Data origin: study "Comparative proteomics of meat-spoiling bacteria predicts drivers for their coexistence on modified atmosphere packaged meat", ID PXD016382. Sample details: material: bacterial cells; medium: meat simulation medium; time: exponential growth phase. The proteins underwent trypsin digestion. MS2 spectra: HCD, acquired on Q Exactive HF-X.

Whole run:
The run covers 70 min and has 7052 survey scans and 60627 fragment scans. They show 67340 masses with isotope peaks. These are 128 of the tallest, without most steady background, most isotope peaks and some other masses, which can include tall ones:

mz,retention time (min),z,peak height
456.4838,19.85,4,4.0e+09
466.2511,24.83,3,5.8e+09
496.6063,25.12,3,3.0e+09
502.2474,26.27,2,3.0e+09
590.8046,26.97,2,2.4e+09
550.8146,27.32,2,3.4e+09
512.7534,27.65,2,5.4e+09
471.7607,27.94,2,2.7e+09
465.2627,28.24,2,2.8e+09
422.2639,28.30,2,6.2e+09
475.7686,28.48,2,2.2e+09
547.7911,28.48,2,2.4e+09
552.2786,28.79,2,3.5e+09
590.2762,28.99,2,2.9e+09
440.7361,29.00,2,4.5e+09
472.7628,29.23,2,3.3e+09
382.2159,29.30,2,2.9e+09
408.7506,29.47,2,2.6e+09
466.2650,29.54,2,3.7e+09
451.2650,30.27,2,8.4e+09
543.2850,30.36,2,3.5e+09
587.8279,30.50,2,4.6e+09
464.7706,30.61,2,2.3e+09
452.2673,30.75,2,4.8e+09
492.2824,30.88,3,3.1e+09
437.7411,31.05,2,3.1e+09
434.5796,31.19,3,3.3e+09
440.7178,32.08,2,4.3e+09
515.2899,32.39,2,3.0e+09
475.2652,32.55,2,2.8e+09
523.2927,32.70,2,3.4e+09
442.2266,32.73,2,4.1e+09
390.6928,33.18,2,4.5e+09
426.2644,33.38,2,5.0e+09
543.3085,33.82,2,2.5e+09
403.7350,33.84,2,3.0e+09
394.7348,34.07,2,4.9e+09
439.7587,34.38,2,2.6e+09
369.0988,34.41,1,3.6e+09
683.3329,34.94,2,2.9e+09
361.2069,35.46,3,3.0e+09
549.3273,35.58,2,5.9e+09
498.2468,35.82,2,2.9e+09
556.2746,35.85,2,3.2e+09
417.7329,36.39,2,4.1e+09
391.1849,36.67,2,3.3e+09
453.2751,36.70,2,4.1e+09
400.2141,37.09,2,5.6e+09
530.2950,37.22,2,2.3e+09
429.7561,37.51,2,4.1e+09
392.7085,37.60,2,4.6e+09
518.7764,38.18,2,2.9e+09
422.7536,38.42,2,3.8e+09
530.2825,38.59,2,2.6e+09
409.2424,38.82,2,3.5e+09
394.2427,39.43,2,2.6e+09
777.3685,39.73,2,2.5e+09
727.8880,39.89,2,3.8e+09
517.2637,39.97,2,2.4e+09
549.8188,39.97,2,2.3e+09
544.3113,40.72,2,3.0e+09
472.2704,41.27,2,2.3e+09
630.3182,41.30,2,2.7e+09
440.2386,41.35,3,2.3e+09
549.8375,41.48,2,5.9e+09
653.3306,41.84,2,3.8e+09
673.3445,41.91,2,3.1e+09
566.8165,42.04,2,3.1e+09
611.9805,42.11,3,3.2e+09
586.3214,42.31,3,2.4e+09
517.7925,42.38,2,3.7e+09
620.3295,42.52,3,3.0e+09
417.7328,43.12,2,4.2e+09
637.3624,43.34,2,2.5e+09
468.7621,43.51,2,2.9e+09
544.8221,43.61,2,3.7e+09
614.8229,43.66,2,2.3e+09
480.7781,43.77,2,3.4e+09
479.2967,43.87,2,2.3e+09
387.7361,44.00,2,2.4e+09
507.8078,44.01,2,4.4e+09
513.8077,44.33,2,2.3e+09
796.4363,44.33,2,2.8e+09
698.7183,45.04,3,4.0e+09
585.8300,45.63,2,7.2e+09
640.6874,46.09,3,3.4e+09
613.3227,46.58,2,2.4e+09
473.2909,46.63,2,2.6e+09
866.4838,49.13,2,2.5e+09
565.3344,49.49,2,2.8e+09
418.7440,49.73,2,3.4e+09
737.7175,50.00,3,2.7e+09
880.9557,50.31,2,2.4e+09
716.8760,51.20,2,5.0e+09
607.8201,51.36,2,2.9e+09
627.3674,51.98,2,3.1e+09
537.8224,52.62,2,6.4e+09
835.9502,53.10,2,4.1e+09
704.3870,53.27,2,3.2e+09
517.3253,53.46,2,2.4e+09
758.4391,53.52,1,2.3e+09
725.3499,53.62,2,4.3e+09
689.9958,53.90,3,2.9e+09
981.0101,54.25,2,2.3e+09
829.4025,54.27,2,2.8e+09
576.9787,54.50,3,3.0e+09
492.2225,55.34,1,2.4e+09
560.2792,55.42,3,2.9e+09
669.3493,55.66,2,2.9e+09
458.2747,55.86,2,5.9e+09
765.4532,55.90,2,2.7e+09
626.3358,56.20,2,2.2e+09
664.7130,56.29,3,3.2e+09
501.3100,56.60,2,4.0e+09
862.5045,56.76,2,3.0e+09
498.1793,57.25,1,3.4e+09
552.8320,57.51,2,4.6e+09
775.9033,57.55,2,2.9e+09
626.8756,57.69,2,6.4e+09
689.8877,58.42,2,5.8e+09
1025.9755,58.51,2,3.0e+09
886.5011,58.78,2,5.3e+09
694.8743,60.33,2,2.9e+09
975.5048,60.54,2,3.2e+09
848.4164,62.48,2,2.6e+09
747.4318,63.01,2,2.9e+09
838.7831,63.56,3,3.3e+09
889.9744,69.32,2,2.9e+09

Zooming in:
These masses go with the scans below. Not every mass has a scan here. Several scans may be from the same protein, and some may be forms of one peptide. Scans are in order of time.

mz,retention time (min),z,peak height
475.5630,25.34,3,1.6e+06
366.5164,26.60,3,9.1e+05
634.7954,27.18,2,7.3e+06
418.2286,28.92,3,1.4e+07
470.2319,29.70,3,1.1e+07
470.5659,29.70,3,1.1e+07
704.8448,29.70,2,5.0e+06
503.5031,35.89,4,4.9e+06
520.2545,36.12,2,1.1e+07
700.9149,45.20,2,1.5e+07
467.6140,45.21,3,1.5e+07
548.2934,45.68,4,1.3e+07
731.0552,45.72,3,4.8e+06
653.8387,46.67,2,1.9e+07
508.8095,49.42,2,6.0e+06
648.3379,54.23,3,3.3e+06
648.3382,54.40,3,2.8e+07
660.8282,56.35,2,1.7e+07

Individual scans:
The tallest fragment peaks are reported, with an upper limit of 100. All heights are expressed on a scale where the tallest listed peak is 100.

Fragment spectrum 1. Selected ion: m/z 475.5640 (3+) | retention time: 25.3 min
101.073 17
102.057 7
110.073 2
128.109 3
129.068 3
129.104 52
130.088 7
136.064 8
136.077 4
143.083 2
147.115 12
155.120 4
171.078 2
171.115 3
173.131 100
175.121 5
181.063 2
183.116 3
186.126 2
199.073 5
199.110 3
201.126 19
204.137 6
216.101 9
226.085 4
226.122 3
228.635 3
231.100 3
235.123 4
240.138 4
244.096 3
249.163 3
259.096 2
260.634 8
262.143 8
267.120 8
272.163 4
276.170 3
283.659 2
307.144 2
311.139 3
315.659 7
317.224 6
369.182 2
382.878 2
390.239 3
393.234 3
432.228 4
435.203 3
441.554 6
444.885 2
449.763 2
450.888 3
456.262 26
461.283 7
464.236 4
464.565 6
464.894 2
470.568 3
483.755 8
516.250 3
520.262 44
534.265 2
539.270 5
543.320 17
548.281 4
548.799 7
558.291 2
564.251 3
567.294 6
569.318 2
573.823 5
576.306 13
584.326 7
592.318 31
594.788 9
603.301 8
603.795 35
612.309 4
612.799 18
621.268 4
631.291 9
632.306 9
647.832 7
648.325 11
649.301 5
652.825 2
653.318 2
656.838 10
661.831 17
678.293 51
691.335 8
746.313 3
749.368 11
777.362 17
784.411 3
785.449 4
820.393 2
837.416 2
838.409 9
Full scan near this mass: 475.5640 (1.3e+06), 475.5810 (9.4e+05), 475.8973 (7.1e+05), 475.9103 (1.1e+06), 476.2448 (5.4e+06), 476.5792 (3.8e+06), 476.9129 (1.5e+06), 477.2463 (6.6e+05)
Ion assignments:
  175.121 y1
  276.170 y2
  520.262 y4
  260.634 y4++
  648.325 y5
  435.203 b3
  564.251 b4
  621.268 b5
  311.139 b5++
  678.293 b6
  777.362 b7
  456.262 y4-CH4SO
  228.635 y4-CH4SO++
  584.326 y5-CH4SO
  631.291 y5-NH3
  315.659 y5-H2O++
  749.368 a7
  101.073 immonium Q
  102.057 immonium E
  136.077 immonium Y
Rank 1: RYDEGGVQPM[Oxidation]TR
Confidence in the match: confident, 99%
From: Pseudouridine synthase (KII88_01245, A0AB35FX89)

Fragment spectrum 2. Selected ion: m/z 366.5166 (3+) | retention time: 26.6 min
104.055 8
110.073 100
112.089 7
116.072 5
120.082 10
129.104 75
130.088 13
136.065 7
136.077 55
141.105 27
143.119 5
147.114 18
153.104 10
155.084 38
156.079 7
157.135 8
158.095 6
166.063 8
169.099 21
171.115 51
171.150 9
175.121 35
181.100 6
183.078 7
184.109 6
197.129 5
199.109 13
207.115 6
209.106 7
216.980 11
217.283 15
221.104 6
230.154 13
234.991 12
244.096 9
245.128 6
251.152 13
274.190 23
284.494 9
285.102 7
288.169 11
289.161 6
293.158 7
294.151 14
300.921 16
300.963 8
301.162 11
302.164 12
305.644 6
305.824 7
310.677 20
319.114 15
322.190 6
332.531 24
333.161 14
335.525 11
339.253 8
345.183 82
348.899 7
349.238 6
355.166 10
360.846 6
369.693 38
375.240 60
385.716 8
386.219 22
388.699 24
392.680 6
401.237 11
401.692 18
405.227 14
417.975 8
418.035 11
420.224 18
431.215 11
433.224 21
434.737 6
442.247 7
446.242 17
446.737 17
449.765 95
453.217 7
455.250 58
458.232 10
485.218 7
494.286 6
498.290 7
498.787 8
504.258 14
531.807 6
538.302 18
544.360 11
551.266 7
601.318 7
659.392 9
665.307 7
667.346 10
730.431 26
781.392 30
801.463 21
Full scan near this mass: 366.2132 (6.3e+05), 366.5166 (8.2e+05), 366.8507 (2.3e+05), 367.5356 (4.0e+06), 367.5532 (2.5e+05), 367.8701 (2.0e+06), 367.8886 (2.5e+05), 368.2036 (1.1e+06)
Ion assignments:
  147.114 y1
  294.151 y2
  431.215 y3
  665.307 y5
  333.161 y5++
  401.692 y6++
  458.232 y7++
  305.824 y7+++
  183.078 b2
  433.224 b4
  504.258 b5
  129.104 y1-H2O
  130.088 y1-NH3
  230.154 y2-CH4SO
  601.318 y5-CH4SO
  301.162 y5-CH4SO++
  369.693 y6-CH4SO++
  155.084 a2
  405.227 a4
  345.183 precursor-CH4SO+++
  322.190 int. ALH
  104.055 immonium M
  110.073 immonium H
  136.077 immonium Y
Rank 1: [Gln->pyro-Glu]-QALHAYHM[Oxidation]K
Confidence in the match: confident, 99%
From: Pseudouridine synthase (KII88_01245, A0AB35FX89)
Probable co-eluting peptide: TPPAADQLRK (3+, m/z 366.21): b2 199.109, y4 544.360, y5 659.392, y6 730.431, y7 801.463

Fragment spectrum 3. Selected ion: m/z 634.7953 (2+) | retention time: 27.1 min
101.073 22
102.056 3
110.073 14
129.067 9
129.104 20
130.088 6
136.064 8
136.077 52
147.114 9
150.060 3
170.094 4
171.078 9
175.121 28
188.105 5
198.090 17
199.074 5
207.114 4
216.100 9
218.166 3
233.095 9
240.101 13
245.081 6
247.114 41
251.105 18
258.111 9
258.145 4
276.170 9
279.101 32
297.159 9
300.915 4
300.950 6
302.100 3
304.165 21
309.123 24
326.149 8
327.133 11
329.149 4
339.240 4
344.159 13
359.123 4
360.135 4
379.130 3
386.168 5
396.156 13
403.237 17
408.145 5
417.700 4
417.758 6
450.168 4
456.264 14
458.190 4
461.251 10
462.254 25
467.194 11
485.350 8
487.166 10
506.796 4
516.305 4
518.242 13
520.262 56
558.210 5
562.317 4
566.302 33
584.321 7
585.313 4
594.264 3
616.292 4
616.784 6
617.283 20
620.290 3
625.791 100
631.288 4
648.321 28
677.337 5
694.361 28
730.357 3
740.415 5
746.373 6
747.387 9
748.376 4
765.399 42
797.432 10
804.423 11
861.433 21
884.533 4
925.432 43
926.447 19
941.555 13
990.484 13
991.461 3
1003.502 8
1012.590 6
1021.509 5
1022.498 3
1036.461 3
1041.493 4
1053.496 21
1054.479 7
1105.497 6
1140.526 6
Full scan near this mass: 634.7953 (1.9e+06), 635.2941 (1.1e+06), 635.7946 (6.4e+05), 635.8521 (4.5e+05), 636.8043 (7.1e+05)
Ion assignments:
  175.121 y1
  276.170 y2
  520.262 y4
  648.321 y5
  747.387 y6
  861.433 y8
  990.484 y9
  279.101 b2
  408.145 b3
  456.264 y4-CH4SO
  584.321 y5-CH4SO
  631.288 y5-NH3
  730.357 y6-NH3
  740.415 y7-CH4SO
  797.432 y8-CH4SO
  251.105 a2
  625.791 precursor-H2O++
  302.100 int. DEG
  359.123 int. DEGG
  101.073 immonium Q
  102.056 immonium E
  136.077 immonium Y
Rank 1: YDEGGVQPM[Oxidation]TR
Confidence in the match: possible, 40%
Close rivals: none of these (possible, 60%)
From: Pseudouridine synthase (KII88_01245, A0AB35FX89), if the peptide is right

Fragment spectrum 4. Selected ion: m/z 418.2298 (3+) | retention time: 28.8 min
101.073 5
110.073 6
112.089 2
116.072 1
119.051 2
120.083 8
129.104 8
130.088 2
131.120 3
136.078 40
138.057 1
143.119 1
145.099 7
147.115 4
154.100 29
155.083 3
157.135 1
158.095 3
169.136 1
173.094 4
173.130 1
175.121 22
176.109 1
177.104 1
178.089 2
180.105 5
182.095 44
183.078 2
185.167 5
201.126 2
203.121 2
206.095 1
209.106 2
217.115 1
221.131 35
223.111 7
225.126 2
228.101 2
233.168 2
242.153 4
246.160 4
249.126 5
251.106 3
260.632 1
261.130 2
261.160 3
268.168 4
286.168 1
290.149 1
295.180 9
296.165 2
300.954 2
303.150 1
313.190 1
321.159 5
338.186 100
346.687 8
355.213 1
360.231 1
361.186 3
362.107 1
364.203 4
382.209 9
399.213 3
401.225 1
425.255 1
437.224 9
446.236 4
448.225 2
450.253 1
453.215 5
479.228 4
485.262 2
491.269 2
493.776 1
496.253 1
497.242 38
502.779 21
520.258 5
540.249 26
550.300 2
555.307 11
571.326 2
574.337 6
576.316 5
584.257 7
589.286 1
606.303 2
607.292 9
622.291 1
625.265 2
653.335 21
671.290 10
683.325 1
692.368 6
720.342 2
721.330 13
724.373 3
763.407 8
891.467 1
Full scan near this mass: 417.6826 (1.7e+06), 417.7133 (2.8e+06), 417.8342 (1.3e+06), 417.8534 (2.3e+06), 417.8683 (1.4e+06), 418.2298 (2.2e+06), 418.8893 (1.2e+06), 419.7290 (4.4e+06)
Ion assignments:
  175.121 y1
  399.213 y3
  555.307 y5
  692.368 y6
  346.687 y6++
  763.407 y7
  382.209 y7++
  891.467 y8
  446.236 y8++
  502.779 y9++
  576.316 y10++
  249.126 b2
  158.095 y1-NH3
  493.776 y9-H2O++
  221.131 a2
  313.190 int. LQA
  450.253 int. LQAH
  101.073 immonium Q
  110.073 immonium H
  112.089 immonium R-NH3
  120.083 immonium F
Rank 1: TFLQAHGVSHR
Confidence in the match: confident, 99%
From: Pseudouridine synthase (KII88_01245, A0AB35FX89)

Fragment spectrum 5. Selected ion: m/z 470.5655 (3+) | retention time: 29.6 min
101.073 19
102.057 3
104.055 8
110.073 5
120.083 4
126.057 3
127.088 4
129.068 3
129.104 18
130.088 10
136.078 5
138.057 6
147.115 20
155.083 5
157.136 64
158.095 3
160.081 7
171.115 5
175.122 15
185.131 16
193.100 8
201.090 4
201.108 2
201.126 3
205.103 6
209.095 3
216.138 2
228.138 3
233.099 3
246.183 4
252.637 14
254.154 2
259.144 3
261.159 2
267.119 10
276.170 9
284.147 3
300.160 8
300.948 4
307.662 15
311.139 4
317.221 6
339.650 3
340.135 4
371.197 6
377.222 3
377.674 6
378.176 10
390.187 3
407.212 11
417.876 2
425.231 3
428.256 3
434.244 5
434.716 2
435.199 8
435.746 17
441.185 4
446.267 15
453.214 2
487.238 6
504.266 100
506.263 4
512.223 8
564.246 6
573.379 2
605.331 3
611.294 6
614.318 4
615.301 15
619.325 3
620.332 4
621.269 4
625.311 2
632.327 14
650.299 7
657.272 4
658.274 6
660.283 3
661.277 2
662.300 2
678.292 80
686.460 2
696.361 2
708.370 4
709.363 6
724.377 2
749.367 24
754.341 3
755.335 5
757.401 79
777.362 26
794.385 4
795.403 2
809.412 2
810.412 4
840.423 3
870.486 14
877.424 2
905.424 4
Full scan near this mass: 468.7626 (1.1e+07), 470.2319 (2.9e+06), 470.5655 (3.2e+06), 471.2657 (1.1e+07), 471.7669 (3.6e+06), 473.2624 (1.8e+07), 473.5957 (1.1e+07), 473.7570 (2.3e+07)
Ion assignments:
  175.122 y1
  276.170 y2
  407.212 y3
  504.266 y4
  252.637 y4++
  632.327 y5
  435.199 b3
  564.246 b4
  621.269 b5
  311.139 b5++
  678.292 b6
  339.650 b6++
  777.362 b7
  905.424 b8
  453.214 b8++
  158.095 y1-NH3
  259.144 y2-NH3
  390.187 y3-NH3
  487.238 y4-NH3
  614.318 y5-H2O
  615.301 y5-NH3
  307.662 y5-H2O++
  660.283 b6-H2O
  650.299 a6
  749.367 a7
  877.424 a8
  101.073 immonium Q
  102.057 immonium E
  104.055 immonium M
  136.078 immonium Y
Rank 1: RYDEGGVQPMTR picked at isotope +1
Confidence in the match: confident, 99%
From: Pseudouridine synthase (KII88_01245, A0AB35FX89)

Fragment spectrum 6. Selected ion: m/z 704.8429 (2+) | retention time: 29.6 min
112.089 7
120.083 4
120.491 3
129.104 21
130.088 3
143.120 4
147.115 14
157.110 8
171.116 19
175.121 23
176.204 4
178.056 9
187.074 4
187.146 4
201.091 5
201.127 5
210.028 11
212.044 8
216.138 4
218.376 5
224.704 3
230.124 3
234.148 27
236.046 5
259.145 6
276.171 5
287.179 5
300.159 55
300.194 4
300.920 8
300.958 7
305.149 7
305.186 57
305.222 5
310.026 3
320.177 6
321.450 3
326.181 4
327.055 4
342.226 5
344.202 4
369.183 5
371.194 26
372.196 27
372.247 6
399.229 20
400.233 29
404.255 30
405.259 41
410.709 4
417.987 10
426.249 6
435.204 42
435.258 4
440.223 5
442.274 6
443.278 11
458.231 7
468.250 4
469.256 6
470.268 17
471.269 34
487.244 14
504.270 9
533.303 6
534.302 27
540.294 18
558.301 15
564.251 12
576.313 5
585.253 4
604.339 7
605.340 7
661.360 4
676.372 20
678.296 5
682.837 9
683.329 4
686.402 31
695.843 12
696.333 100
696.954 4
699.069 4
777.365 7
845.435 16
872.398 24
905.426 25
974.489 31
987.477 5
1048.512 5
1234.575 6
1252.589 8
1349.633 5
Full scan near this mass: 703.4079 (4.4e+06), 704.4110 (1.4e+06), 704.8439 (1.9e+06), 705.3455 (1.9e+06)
Relative to scan 1, the neutral mass is about 16.00 Da lighter. Shared peaks include that scan's b3, b4, b6, b7, y1 and y2. Moved by the same mass: that scan's y4 to 504.270.
Ion assignments:
  175.121 y1
  276.171 y2
  504.270 y4
  845.435 y8
  974.489 y9
  1252.589 y11
  320.177 b2
  435.204 b3
  564.251 b4
  678.296 b6
  777.365 b7
  905.426 b8
  1234.575 b11
  157.110 y1-H2O
  259.145 y2-NH3
  487.244 y4-NH3
  695.843 precursor-H2O++
  696.333 precursor-NH3++
  112.089 immonium R-NH3
Rank 1: RYDEGGVQPMTR
Confidence in the match: confident, 99%
From: Pseudouridine synthase (KII88_01245, A0AB35FX89)

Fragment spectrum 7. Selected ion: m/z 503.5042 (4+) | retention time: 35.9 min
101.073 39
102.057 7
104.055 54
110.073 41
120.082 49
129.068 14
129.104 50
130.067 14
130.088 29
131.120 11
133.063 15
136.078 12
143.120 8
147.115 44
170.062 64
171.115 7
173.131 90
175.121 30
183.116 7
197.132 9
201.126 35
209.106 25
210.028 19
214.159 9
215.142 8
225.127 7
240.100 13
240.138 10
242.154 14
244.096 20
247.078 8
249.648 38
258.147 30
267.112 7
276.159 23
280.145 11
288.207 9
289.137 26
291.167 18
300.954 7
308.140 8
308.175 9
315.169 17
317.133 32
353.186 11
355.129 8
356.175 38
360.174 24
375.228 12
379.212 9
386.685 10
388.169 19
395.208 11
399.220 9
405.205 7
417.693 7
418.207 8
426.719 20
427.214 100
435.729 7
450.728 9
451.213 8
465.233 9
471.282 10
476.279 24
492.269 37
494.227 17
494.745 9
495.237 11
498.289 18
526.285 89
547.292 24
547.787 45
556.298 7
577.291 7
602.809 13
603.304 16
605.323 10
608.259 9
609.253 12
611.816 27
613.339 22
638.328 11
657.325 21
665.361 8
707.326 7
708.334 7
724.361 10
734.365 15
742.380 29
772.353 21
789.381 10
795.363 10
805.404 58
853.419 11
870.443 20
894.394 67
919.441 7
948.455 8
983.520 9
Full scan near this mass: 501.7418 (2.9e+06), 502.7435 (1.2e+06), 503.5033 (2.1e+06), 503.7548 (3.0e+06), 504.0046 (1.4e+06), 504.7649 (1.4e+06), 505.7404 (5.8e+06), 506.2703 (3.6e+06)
Ion assignments:
  147.115 y1
  276.159 y2
  375.228 y3
  476.279 y4
  613.339 y5
  742.380 y6
  870.443 y7
  435.729 y7++
  983.520 y8
  492.269 y8++
  556.298 y9++
  356.175 b3
  427.214 b4
  526.285 b5
  657.325 b6
  772.353 b7
  386.685 b7++
  129.104 y1-H2O
  130.088 y1-NH3
  258.147 y2-H2O
  853.419 y7-NH3
  426.719 y7-H2O++
  547.292 y9-H2O++
  547.787 y9-NH3++
  611.816 y10-NH3++
  734.365 y12-H2O++
  399.220 a4
  498.289 a5
  143.120 int. AV-CO
  171.115 int. AV
  173.131 int. TV-CO
  183.116 int. TV-H2O
  201.126 int. TV
  209.106 int. AH
  214.159 int. QL-CO
  242.154 int. QL
  244.096 int. DQ
  247.078 int. MD
  267.112 int. EH
  280.145 int. AHA
  308.175 int. HAV
  379.212 int. AHAV
  101.073 immonium Q
  102.057 immonium E
  104.055 immonium M
  110.073 immonium H
  120.082 immonium F
Rank 1: FAHAVMDQQLQEHTVEK
Confidence in the match: confident, 99%
From: Pseudouridine synthase (KII88_01245, A0AB35FX89)

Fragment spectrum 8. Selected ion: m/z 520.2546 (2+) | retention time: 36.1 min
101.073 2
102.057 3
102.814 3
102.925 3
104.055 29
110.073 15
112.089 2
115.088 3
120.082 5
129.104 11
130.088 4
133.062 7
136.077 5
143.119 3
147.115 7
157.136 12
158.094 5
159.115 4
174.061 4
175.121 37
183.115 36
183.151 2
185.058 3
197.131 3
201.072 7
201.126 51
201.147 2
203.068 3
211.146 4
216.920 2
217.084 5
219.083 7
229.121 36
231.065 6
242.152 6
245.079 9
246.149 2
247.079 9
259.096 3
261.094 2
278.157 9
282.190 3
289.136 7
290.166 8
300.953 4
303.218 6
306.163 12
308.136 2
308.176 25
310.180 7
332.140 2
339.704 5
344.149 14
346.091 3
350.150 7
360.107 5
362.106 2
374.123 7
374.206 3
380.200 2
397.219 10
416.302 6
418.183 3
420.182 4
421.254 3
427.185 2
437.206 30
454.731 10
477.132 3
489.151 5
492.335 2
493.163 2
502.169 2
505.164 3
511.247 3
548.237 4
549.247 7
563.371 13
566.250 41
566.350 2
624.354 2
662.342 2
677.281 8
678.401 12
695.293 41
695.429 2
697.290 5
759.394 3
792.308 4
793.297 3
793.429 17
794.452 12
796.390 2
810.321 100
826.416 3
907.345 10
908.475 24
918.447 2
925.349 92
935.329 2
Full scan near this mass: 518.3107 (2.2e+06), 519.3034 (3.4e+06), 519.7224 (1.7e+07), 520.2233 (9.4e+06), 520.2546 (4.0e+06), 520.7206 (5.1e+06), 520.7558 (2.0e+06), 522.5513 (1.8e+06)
Ion assignments:
  175.121 y1
  303.218 y2
  416.302 y3
  563.371 y4
  282.190 y4++
  678.401 y5
  339.704 y5++
  793.429 y6
  397.219 y6++
  454.731 y7++
  247.079 b2
  362.106 b3
  477.132 b4
  158.094 y1-NH3
  219.083 a2
  511.247 precursor-H2O++
  104.055 immonium M
  112.089 immonium R-NH3
  120.082 immonium F
Rank 1: MDDDFIKR
Confidence in the match: confident, 99%
From: Pseudouridine synthase (KII88_01245, A0AB35FX89)

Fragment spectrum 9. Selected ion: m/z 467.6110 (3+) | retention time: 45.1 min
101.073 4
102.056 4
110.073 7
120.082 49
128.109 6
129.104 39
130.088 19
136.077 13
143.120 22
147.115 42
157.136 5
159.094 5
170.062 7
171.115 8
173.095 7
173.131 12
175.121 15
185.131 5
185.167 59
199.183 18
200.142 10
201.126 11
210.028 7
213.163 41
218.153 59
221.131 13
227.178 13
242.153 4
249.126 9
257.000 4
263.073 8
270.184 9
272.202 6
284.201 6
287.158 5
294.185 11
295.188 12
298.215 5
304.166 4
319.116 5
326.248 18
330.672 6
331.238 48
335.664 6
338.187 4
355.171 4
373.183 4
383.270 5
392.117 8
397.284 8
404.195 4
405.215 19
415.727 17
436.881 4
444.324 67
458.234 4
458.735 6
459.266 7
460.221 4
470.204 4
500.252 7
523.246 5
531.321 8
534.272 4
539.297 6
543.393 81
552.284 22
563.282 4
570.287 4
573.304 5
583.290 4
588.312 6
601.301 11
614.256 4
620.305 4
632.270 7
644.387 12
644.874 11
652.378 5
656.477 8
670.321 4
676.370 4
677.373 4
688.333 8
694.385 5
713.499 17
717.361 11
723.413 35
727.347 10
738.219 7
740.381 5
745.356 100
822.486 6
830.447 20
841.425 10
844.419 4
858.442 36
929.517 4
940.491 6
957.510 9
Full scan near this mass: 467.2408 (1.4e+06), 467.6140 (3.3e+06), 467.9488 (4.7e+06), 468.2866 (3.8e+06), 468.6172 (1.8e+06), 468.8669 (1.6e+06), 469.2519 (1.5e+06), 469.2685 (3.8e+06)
Ion assignments:
  147.115 y1
  218.153 y2
  331.238 y3
  444.324 y4
  543.393 y5
  272.202 y5++
  656.477 y6
  713.499 y7
  500.252 b4
  601.301 b5
  688.333 b6
  745.356 b7
  373.183 b7++
  858.442 b8
  957.510 b9
  129.104 y1-H2O
  130.088 y1-NH3
  200.142 y2-H2O
  583.290 b5-H2O
  670.321 b6-H2O
  335.664 b6-H2O++
  727.347 b7-H2O
  940.491 b9-NH3
  201.126 a2
  573.304 a5
  717.361 a7
  830.447 a8
  929.517 a9
  143.120 int. GI-CO
  157.136 int. LA-CO
  171.115 int. GI
  185.131 int. LA
  199.183 int. LL-CO
  227.178 int. LL
  270.184 int. GIV
  298.215 int. LLA
  326.248 int. IVL
  383.270 int. GIVL
  460.221 int. RDTS
Rank 1: LDRDTSGIVLLAK
Confidence in the match: probable, 90%
From: Pseudouridine synthase (KII88_01245, A0AB35FX89)
Probable co-eluting peptide: IVALTGSFK (2+, m/z 468.29): b2 213.163, b3 284.201, y2 294.185, b4 397.284, y6 652.378, y7 723.413, y8 822.486

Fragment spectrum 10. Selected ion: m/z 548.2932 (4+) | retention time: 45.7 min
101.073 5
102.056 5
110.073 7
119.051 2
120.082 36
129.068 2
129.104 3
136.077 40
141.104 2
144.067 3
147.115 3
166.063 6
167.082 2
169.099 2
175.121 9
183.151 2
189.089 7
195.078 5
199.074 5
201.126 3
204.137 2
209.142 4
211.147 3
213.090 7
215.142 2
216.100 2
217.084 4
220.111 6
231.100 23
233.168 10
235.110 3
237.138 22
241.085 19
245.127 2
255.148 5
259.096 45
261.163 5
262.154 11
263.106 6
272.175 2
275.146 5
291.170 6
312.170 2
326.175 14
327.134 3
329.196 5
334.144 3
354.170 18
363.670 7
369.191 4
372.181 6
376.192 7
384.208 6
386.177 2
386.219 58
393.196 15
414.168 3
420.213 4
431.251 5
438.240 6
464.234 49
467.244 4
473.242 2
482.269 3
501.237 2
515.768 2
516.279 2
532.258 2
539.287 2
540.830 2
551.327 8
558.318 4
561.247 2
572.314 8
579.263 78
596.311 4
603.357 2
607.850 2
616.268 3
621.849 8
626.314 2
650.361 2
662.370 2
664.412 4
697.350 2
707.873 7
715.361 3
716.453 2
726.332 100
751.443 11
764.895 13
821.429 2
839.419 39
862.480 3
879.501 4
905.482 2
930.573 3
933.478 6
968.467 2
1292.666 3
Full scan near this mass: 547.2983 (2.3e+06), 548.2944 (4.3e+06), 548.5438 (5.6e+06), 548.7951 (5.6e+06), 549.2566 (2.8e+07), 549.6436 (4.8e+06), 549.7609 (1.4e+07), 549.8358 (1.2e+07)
Ion assignments:
  175.121 y1
  272.175 y2
  329.196 y3
  386.219 y4
  275.146 y5++
  662.370 y6
  237.138 b2
  384.208 b3
  626.314 b5
  933.478 b8
  467.244 b8++
  515.768 b9++
  572.314 b10++
  621.849 b11++
  650.361 b12++
  707.873 b13++
  764.895 b14++
  255.148 y2-NH3
  312.170 y3-NH3
  369.191 y4-NH3
  532.258 y5-NH3
  209.142 a2
  905.482 a8
  482.269 int. PLVGD
  596.311 int. PLVGDN
  101.073 immonium Q
  110.073 immonium H
  120.082 immonium F
  136.077 immonium Y
Rank 1: VHFQNLGHPLVGDNLYGGPR
Confidence in the match: possible, 50%
Close rivals: VHFQNIGHPLVGDNLYGGPR (possible, 50%)
These differ only by I and L, which have the same mass.
From: Pseudouridine synthase (KII88_01245, A0AB35FX89)

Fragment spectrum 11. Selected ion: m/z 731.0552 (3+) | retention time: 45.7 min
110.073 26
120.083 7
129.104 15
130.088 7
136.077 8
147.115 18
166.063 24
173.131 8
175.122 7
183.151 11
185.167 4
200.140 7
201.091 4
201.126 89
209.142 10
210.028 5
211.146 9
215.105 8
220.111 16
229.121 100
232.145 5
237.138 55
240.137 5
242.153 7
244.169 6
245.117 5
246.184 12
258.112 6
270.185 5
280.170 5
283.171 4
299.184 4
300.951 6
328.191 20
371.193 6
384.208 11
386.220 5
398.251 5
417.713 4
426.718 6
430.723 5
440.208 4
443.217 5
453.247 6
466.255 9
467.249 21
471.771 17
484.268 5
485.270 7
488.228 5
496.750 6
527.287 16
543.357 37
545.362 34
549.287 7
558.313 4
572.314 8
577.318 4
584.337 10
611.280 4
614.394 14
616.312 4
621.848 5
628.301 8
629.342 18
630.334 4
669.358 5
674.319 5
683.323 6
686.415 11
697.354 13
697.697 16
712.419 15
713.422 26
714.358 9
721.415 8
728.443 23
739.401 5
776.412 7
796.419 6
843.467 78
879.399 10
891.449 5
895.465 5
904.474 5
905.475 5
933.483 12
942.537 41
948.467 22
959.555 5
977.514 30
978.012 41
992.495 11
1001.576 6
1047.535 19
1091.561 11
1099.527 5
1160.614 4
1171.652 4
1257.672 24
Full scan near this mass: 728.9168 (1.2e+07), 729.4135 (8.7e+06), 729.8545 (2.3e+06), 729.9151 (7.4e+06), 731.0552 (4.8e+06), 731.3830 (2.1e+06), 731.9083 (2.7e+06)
Ion assignments:
  175.122 y1
  386.220 y4
  549.287 y5
  776.412 y7
  891.449 y8
  948.467 y9
  1047.535 y10
  1160.614 y11
  1257.672 y12
  629.342 y12++
  977.514 y18++
  697.697 y19+++
  237.138 b2
  384.208 b3
  739.401 b6
  796.419 b7
  933.483 b8
  467.249 b8++
  572.314 b10++
  621.848 b11++
  895.465 y17-NH3++
  209.142 a2
  270.185 int. LVG
  110.073 immonium H
  120.083 immonium F
  136.077 immonium Y
  978.012 y18++ iso1
Rank 1: VHFQNLGHPLVGDNLYGGPR picked at isotope +1
Confidence in the match: likely, 65%
Close rivals: VHFQNIGHPLVGDNLYGGPR picked at isotope +1 (unlikely, 35%)
These differ only by I and L, which have the same mass.
From: Pseudouridine synthase (KII88_01245, A0AB35FX89)

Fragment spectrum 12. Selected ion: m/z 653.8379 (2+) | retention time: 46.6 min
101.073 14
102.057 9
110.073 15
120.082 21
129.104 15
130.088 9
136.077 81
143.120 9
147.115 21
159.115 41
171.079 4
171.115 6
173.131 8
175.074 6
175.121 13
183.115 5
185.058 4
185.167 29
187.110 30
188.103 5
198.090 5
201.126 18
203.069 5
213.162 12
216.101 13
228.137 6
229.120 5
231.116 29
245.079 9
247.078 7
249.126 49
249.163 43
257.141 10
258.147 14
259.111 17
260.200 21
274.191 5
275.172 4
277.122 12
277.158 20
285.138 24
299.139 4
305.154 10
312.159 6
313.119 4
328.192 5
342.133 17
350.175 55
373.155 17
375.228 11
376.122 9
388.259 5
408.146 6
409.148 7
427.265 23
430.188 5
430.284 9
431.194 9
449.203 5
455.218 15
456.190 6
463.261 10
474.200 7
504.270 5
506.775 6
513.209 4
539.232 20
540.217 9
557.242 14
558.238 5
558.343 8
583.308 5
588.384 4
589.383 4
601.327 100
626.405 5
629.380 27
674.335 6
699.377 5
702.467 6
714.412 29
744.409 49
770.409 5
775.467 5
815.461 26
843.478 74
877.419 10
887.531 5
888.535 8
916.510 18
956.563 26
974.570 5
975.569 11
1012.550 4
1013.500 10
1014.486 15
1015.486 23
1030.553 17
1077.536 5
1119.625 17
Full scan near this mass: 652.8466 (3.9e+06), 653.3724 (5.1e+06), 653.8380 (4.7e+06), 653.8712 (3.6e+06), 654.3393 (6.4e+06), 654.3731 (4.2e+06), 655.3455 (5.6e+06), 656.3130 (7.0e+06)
Ion assignments:
  147.115 y1
  260.200 y2
  375.228 y3
  504.270 y4
  601.327 y5
  714.412 y6
  815.461 y7
  916.510 y8
  1030.553 y9
  277.122 b2
  129.104 y1-H2O
  130.088 y1-NH3
  1012.550 y9-H2O
  506.775 y9-H2O++
  259.111 b2-H2O
  373.155 b3-H2O
  474.200 b4-H2O
  102.057 a1
  249.126 a2
  342.133 int. PED
  455.218 int. LPED
  120.082 immonium F
Rank 1: EFNTTLPEDLK
Confidence in the match: confident, 99%
From: Pseudouridine synthase (KII88_01245, A0AB35FX89)
Probable co-eluting peptide: SVYIVDAQGVVR (2+, m/z 653.37): y1 175.121, b2 187.110, y2 274.191, b3 350.175, y4 430.284, b4 463.261, y5 558.343, y6 629.380, y7 744.409, y8 843.478, y9 956.563, y10 1119.625

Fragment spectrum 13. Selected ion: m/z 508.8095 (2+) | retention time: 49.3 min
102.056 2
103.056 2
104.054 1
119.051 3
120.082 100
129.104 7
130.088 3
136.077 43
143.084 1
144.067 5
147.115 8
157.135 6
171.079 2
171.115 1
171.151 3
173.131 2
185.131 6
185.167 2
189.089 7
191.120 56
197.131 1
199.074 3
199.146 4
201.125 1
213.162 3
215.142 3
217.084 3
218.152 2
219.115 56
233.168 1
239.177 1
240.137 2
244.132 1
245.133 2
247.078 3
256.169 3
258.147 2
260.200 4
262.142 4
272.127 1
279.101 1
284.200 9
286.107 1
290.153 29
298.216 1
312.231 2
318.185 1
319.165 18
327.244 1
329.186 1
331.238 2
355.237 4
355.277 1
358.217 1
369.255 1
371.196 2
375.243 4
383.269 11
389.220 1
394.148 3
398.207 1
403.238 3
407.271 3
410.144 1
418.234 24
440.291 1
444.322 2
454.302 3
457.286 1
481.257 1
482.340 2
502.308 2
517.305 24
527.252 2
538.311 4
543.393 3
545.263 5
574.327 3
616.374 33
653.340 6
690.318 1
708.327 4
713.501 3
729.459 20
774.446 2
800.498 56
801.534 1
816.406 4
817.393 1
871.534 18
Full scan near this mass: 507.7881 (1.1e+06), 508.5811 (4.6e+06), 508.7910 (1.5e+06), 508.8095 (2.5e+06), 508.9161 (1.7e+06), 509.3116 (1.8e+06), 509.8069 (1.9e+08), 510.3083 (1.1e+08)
Against scan 9, the neutral mass is about 384.21 Da lighter. Recurring here: that scan's y1, y2, y3, y4, y5 and y7.
Ion assignments:
  147.115 y1
  218.152 y2
  331.238 y3
  444.322 y4
  543.393 y5
  713.501 y7
  217.084 b2
  129.104 y1-H2O
  130.088 y1-NH3
  201.125 y2-NH3
  199.074 b2-H2O
  286.107 b3-H2O
  189.089 a2
Rank 1: DTSGIVLLAK
Confidence in the match: probable, 90%
From: Pseudouridine synthase (KII88_01245, A0AB35FX89)
Probable co-eluting peptide: FAALVVVGDK (2+, m/z 509.81): b2 219.115, y2 262.142, b3 290.153, y3 319.165, b4 403.238, y4 418.234, b5 502.308, y5 517.305, y6 616.374, y7 729.459, y8 800.498, y9 871.534

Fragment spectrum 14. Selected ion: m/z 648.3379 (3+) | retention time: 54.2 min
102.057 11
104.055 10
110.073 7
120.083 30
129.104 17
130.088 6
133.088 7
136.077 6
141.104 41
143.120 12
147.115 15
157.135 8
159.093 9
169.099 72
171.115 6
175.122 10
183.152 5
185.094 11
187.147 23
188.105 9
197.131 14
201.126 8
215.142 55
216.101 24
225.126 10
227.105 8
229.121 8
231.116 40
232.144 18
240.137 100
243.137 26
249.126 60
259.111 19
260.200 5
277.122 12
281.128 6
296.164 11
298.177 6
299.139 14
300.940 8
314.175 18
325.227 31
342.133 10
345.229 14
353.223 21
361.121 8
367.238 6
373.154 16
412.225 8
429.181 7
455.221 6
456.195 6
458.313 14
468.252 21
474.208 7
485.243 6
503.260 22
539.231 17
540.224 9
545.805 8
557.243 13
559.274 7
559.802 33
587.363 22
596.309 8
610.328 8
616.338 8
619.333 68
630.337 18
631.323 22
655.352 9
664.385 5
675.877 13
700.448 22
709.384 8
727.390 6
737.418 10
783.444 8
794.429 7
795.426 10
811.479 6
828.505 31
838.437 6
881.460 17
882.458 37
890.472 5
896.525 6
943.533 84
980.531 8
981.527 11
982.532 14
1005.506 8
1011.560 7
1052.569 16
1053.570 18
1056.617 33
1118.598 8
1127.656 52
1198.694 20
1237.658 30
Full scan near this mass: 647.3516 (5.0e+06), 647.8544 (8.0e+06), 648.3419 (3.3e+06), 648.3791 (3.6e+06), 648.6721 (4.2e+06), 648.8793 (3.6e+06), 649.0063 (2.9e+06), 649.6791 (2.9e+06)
Against scan 12, this peptide measures about 636.33 Da heavier. Recurring here: scan 12's b2. Shifted by that mass: that scan's y1 to 783.444 (y7 here), y2 to 896.525 (y8 here), y3 to 1011.560 (y9 here), y5 to 1237.658 (y11 here).
Ion assignments:
  485.243 y4
  655.352 y6
  783.444 y7
  896.525 y8
  1011.560 y9
  1237.658 y11
  619.333 y11++
  675.877 y12++
  277.122 b2
  215.142 y2-H2O
  610.328 y11-H2O++
  259.111 b2-H2O
  373.154 b3-H2O
  474.208 b4-H2O
  102.057 a1
  249.126 a2
  342.133 int. PED
  455.221 int. LPED
  110.073 immonium H
  120.083 immonium F
Rank 1: EFNTTLPEDLKGLHDLT
Confidence in the match: confident, 99%
From: Pseudouridine synthase (KII88_01245, A0AB35FX89)

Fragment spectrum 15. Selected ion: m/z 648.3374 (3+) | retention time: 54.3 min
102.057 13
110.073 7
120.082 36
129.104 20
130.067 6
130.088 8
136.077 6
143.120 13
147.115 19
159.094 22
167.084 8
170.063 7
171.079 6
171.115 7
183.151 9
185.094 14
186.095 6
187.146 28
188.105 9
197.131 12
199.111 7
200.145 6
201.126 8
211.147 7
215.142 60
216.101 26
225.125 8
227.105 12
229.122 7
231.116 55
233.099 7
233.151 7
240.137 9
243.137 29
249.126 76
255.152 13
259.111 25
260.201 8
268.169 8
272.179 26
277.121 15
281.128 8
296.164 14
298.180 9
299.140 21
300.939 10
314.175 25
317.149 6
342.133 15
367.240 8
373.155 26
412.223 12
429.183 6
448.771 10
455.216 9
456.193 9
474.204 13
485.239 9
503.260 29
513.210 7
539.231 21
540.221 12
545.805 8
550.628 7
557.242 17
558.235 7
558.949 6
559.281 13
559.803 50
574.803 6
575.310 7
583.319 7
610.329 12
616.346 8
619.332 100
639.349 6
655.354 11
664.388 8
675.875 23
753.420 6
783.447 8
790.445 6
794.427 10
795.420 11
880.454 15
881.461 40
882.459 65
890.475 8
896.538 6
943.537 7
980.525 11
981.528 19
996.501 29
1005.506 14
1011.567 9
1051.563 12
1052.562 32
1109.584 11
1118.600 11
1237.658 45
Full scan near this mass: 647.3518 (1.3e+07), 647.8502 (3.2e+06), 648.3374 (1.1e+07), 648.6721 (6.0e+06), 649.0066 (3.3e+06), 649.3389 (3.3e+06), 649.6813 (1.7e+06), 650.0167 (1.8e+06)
Same precursor as scan 14 and at about the same time. The peaks in common include that scan's y4, y6, y7, y8, y9, y11, y11++ and y12++.
Ion assignments:
  233.151 y2
  485.239 y4
  655.354 y6
  783.447 y7
  896.538 y8
  448.771 y8++
  1011.567 y9
  1237.658 y11
  619.332 y11++
  675.875 y12++
  277.121 b2
  215.142 y2-H2O
  610.329 y11-H2O++
  259.111 b2-H2O
  373.155 b3-H2O
  474.204 b4-H2O
  102.057 a1
  249.126 a2
  299.140 int. NTT-H2O
  317.149 int. NTT
  342.133 int. PED
  455.216 int. LPED
  583.319 int. PEDLK
  110.073 immonium H
  120.082 immonium F
Rank 1: EFNTTLPEDLKGLHDLT
Confidence in the match: confident, 99%
From: Pseudouridine synthase (KII88_01245, A0AB35FX89)

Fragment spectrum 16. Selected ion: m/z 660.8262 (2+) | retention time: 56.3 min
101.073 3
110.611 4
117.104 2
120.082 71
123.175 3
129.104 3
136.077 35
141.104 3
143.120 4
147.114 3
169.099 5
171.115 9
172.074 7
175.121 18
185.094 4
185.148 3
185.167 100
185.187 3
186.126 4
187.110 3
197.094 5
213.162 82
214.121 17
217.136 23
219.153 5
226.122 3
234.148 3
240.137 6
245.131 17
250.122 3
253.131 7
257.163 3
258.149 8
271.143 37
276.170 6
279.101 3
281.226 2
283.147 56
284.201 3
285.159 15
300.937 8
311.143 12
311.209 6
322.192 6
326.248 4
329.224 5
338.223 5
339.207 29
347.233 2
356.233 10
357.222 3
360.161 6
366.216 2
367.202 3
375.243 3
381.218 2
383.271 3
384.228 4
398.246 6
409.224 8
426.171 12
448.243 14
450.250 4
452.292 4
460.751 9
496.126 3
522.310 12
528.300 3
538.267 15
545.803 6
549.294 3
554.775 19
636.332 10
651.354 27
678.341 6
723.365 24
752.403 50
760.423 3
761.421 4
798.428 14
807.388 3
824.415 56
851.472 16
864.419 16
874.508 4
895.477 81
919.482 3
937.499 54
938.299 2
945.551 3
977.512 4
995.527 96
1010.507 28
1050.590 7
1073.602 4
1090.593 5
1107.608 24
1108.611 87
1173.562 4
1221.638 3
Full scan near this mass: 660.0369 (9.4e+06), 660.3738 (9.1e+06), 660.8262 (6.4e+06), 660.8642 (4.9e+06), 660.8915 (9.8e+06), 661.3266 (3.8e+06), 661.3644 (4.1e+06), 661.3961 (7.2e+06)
Ion assignments:
  175.121 y1
  409.224 y3
  538.267 y4
  651.354 y5
  798.428 y6
  895.477 y7
  448.243 y7++
  1010.507 y8
  1173.562 y9
  311.143 b2
  426.171 b3
  283.147 a2
  360.161 int. DPF
  120.082 immonium F
  136.077 immonium Y
Rank 1: FYDPFIEAYR
Confidence in the match: confident, 99%
From: Pseudouridine synthase (KII88_01245, A0AB35FX89)
Probable co-eluting peptide: LVIGSVTEFVTR (2+, m/z 660.89): b2 213.162, y2 276.170, b3 326.248, y3 375.243, b4 383.271, y4 522.310, y6 752.403, y7 851.472, y9 995.527, y10 1108.611

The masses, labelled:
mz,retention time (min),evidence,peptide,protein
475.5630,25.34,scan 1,RYDEGGVQPM[Oxidation]TR,Pseudouridine synthase (A0AB35FX89)
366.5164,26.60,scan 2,[Gln->pyro-Glu]-QALHAYHM[Oxidation]K,Pseudouridine synthase (A0AB35FX89)
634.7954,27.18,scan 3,YDEGGVQPM[Oxidation]TR (only a guess),"Pseudouridine synthase (A0AB35FX89), if the peptide is right"
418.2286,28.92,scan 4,TFLQAHGVSHR,Pseudouridine synthase (A0AB35FX89)
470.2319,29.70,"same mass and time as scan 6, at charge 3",RYDEGGVQPMTR,Pseudouridine synthase (A0AB35FX89)
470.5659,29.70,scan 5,RYDEGGVQPMTR picked at isotope +1,Pseudouridine synthase (A0AB35FX89)
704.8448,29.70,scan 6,RYDEGGVQPMTR,Pseudouridine synthase (A0AB35FX89)
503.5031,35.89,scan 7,FAHAVMDQQLQEHTVEK,Pseudouridine synthase (A0AB35FX89)
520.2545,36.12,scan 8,MDDDFIKR,Pseudouridine synthase (A0AB35FX89)
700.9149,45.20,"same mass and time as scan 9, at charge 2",LDRDTSGIVLLAK,Pseudouridine synthase (A0AB35FX89)
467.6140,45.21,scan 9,LDRDTSGIVLLAK,Pseudouridine synthase (A0AB35FX89)
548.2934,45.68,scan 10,VHFQNLGHPLVGDNLYGGPR (I or L uncertain),Pseudouridine synthase (A0AB35FX89)
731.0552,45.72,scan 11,VHFQNLGHPLVGDNLYGGPR picked at isotope +1 (I or L uncertain),Pseudouridine synthase (A0AB35FX89)
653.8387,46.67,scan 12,EFNTTLPEDLK,Pseudouridine synthase (A0AB35FX89)
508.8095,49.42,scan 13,DTSGIVLLAK,Pseudouridine synthase (A0AB35FX89)
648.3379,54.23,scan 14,EFNTTLPEDLKGLHDLT,Pseudouridine synthase (A0AB35FX89)
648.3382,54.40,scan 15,EFNTTLPEDLKGLHDLT,Pseudouridine synthase (A0AB35FX89)
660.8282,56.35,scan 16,FYDPFIEAYR,Pseudouridine synthase (A0AB35FX89)

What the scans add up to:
- Scans 1, 2, 4, 5, 6, 7, 8, 9, 10, 11, 12, 13, 14, 15 and 16: 11 peptides of Pseudouridine synthase (KII88_01245, A0AB35FX89). These scans cover residues 17-27, 133-145, 148-164, 188-195, 213-224, 239-258 and 265-300 of its 300 residues. Scan 3 may belong here too.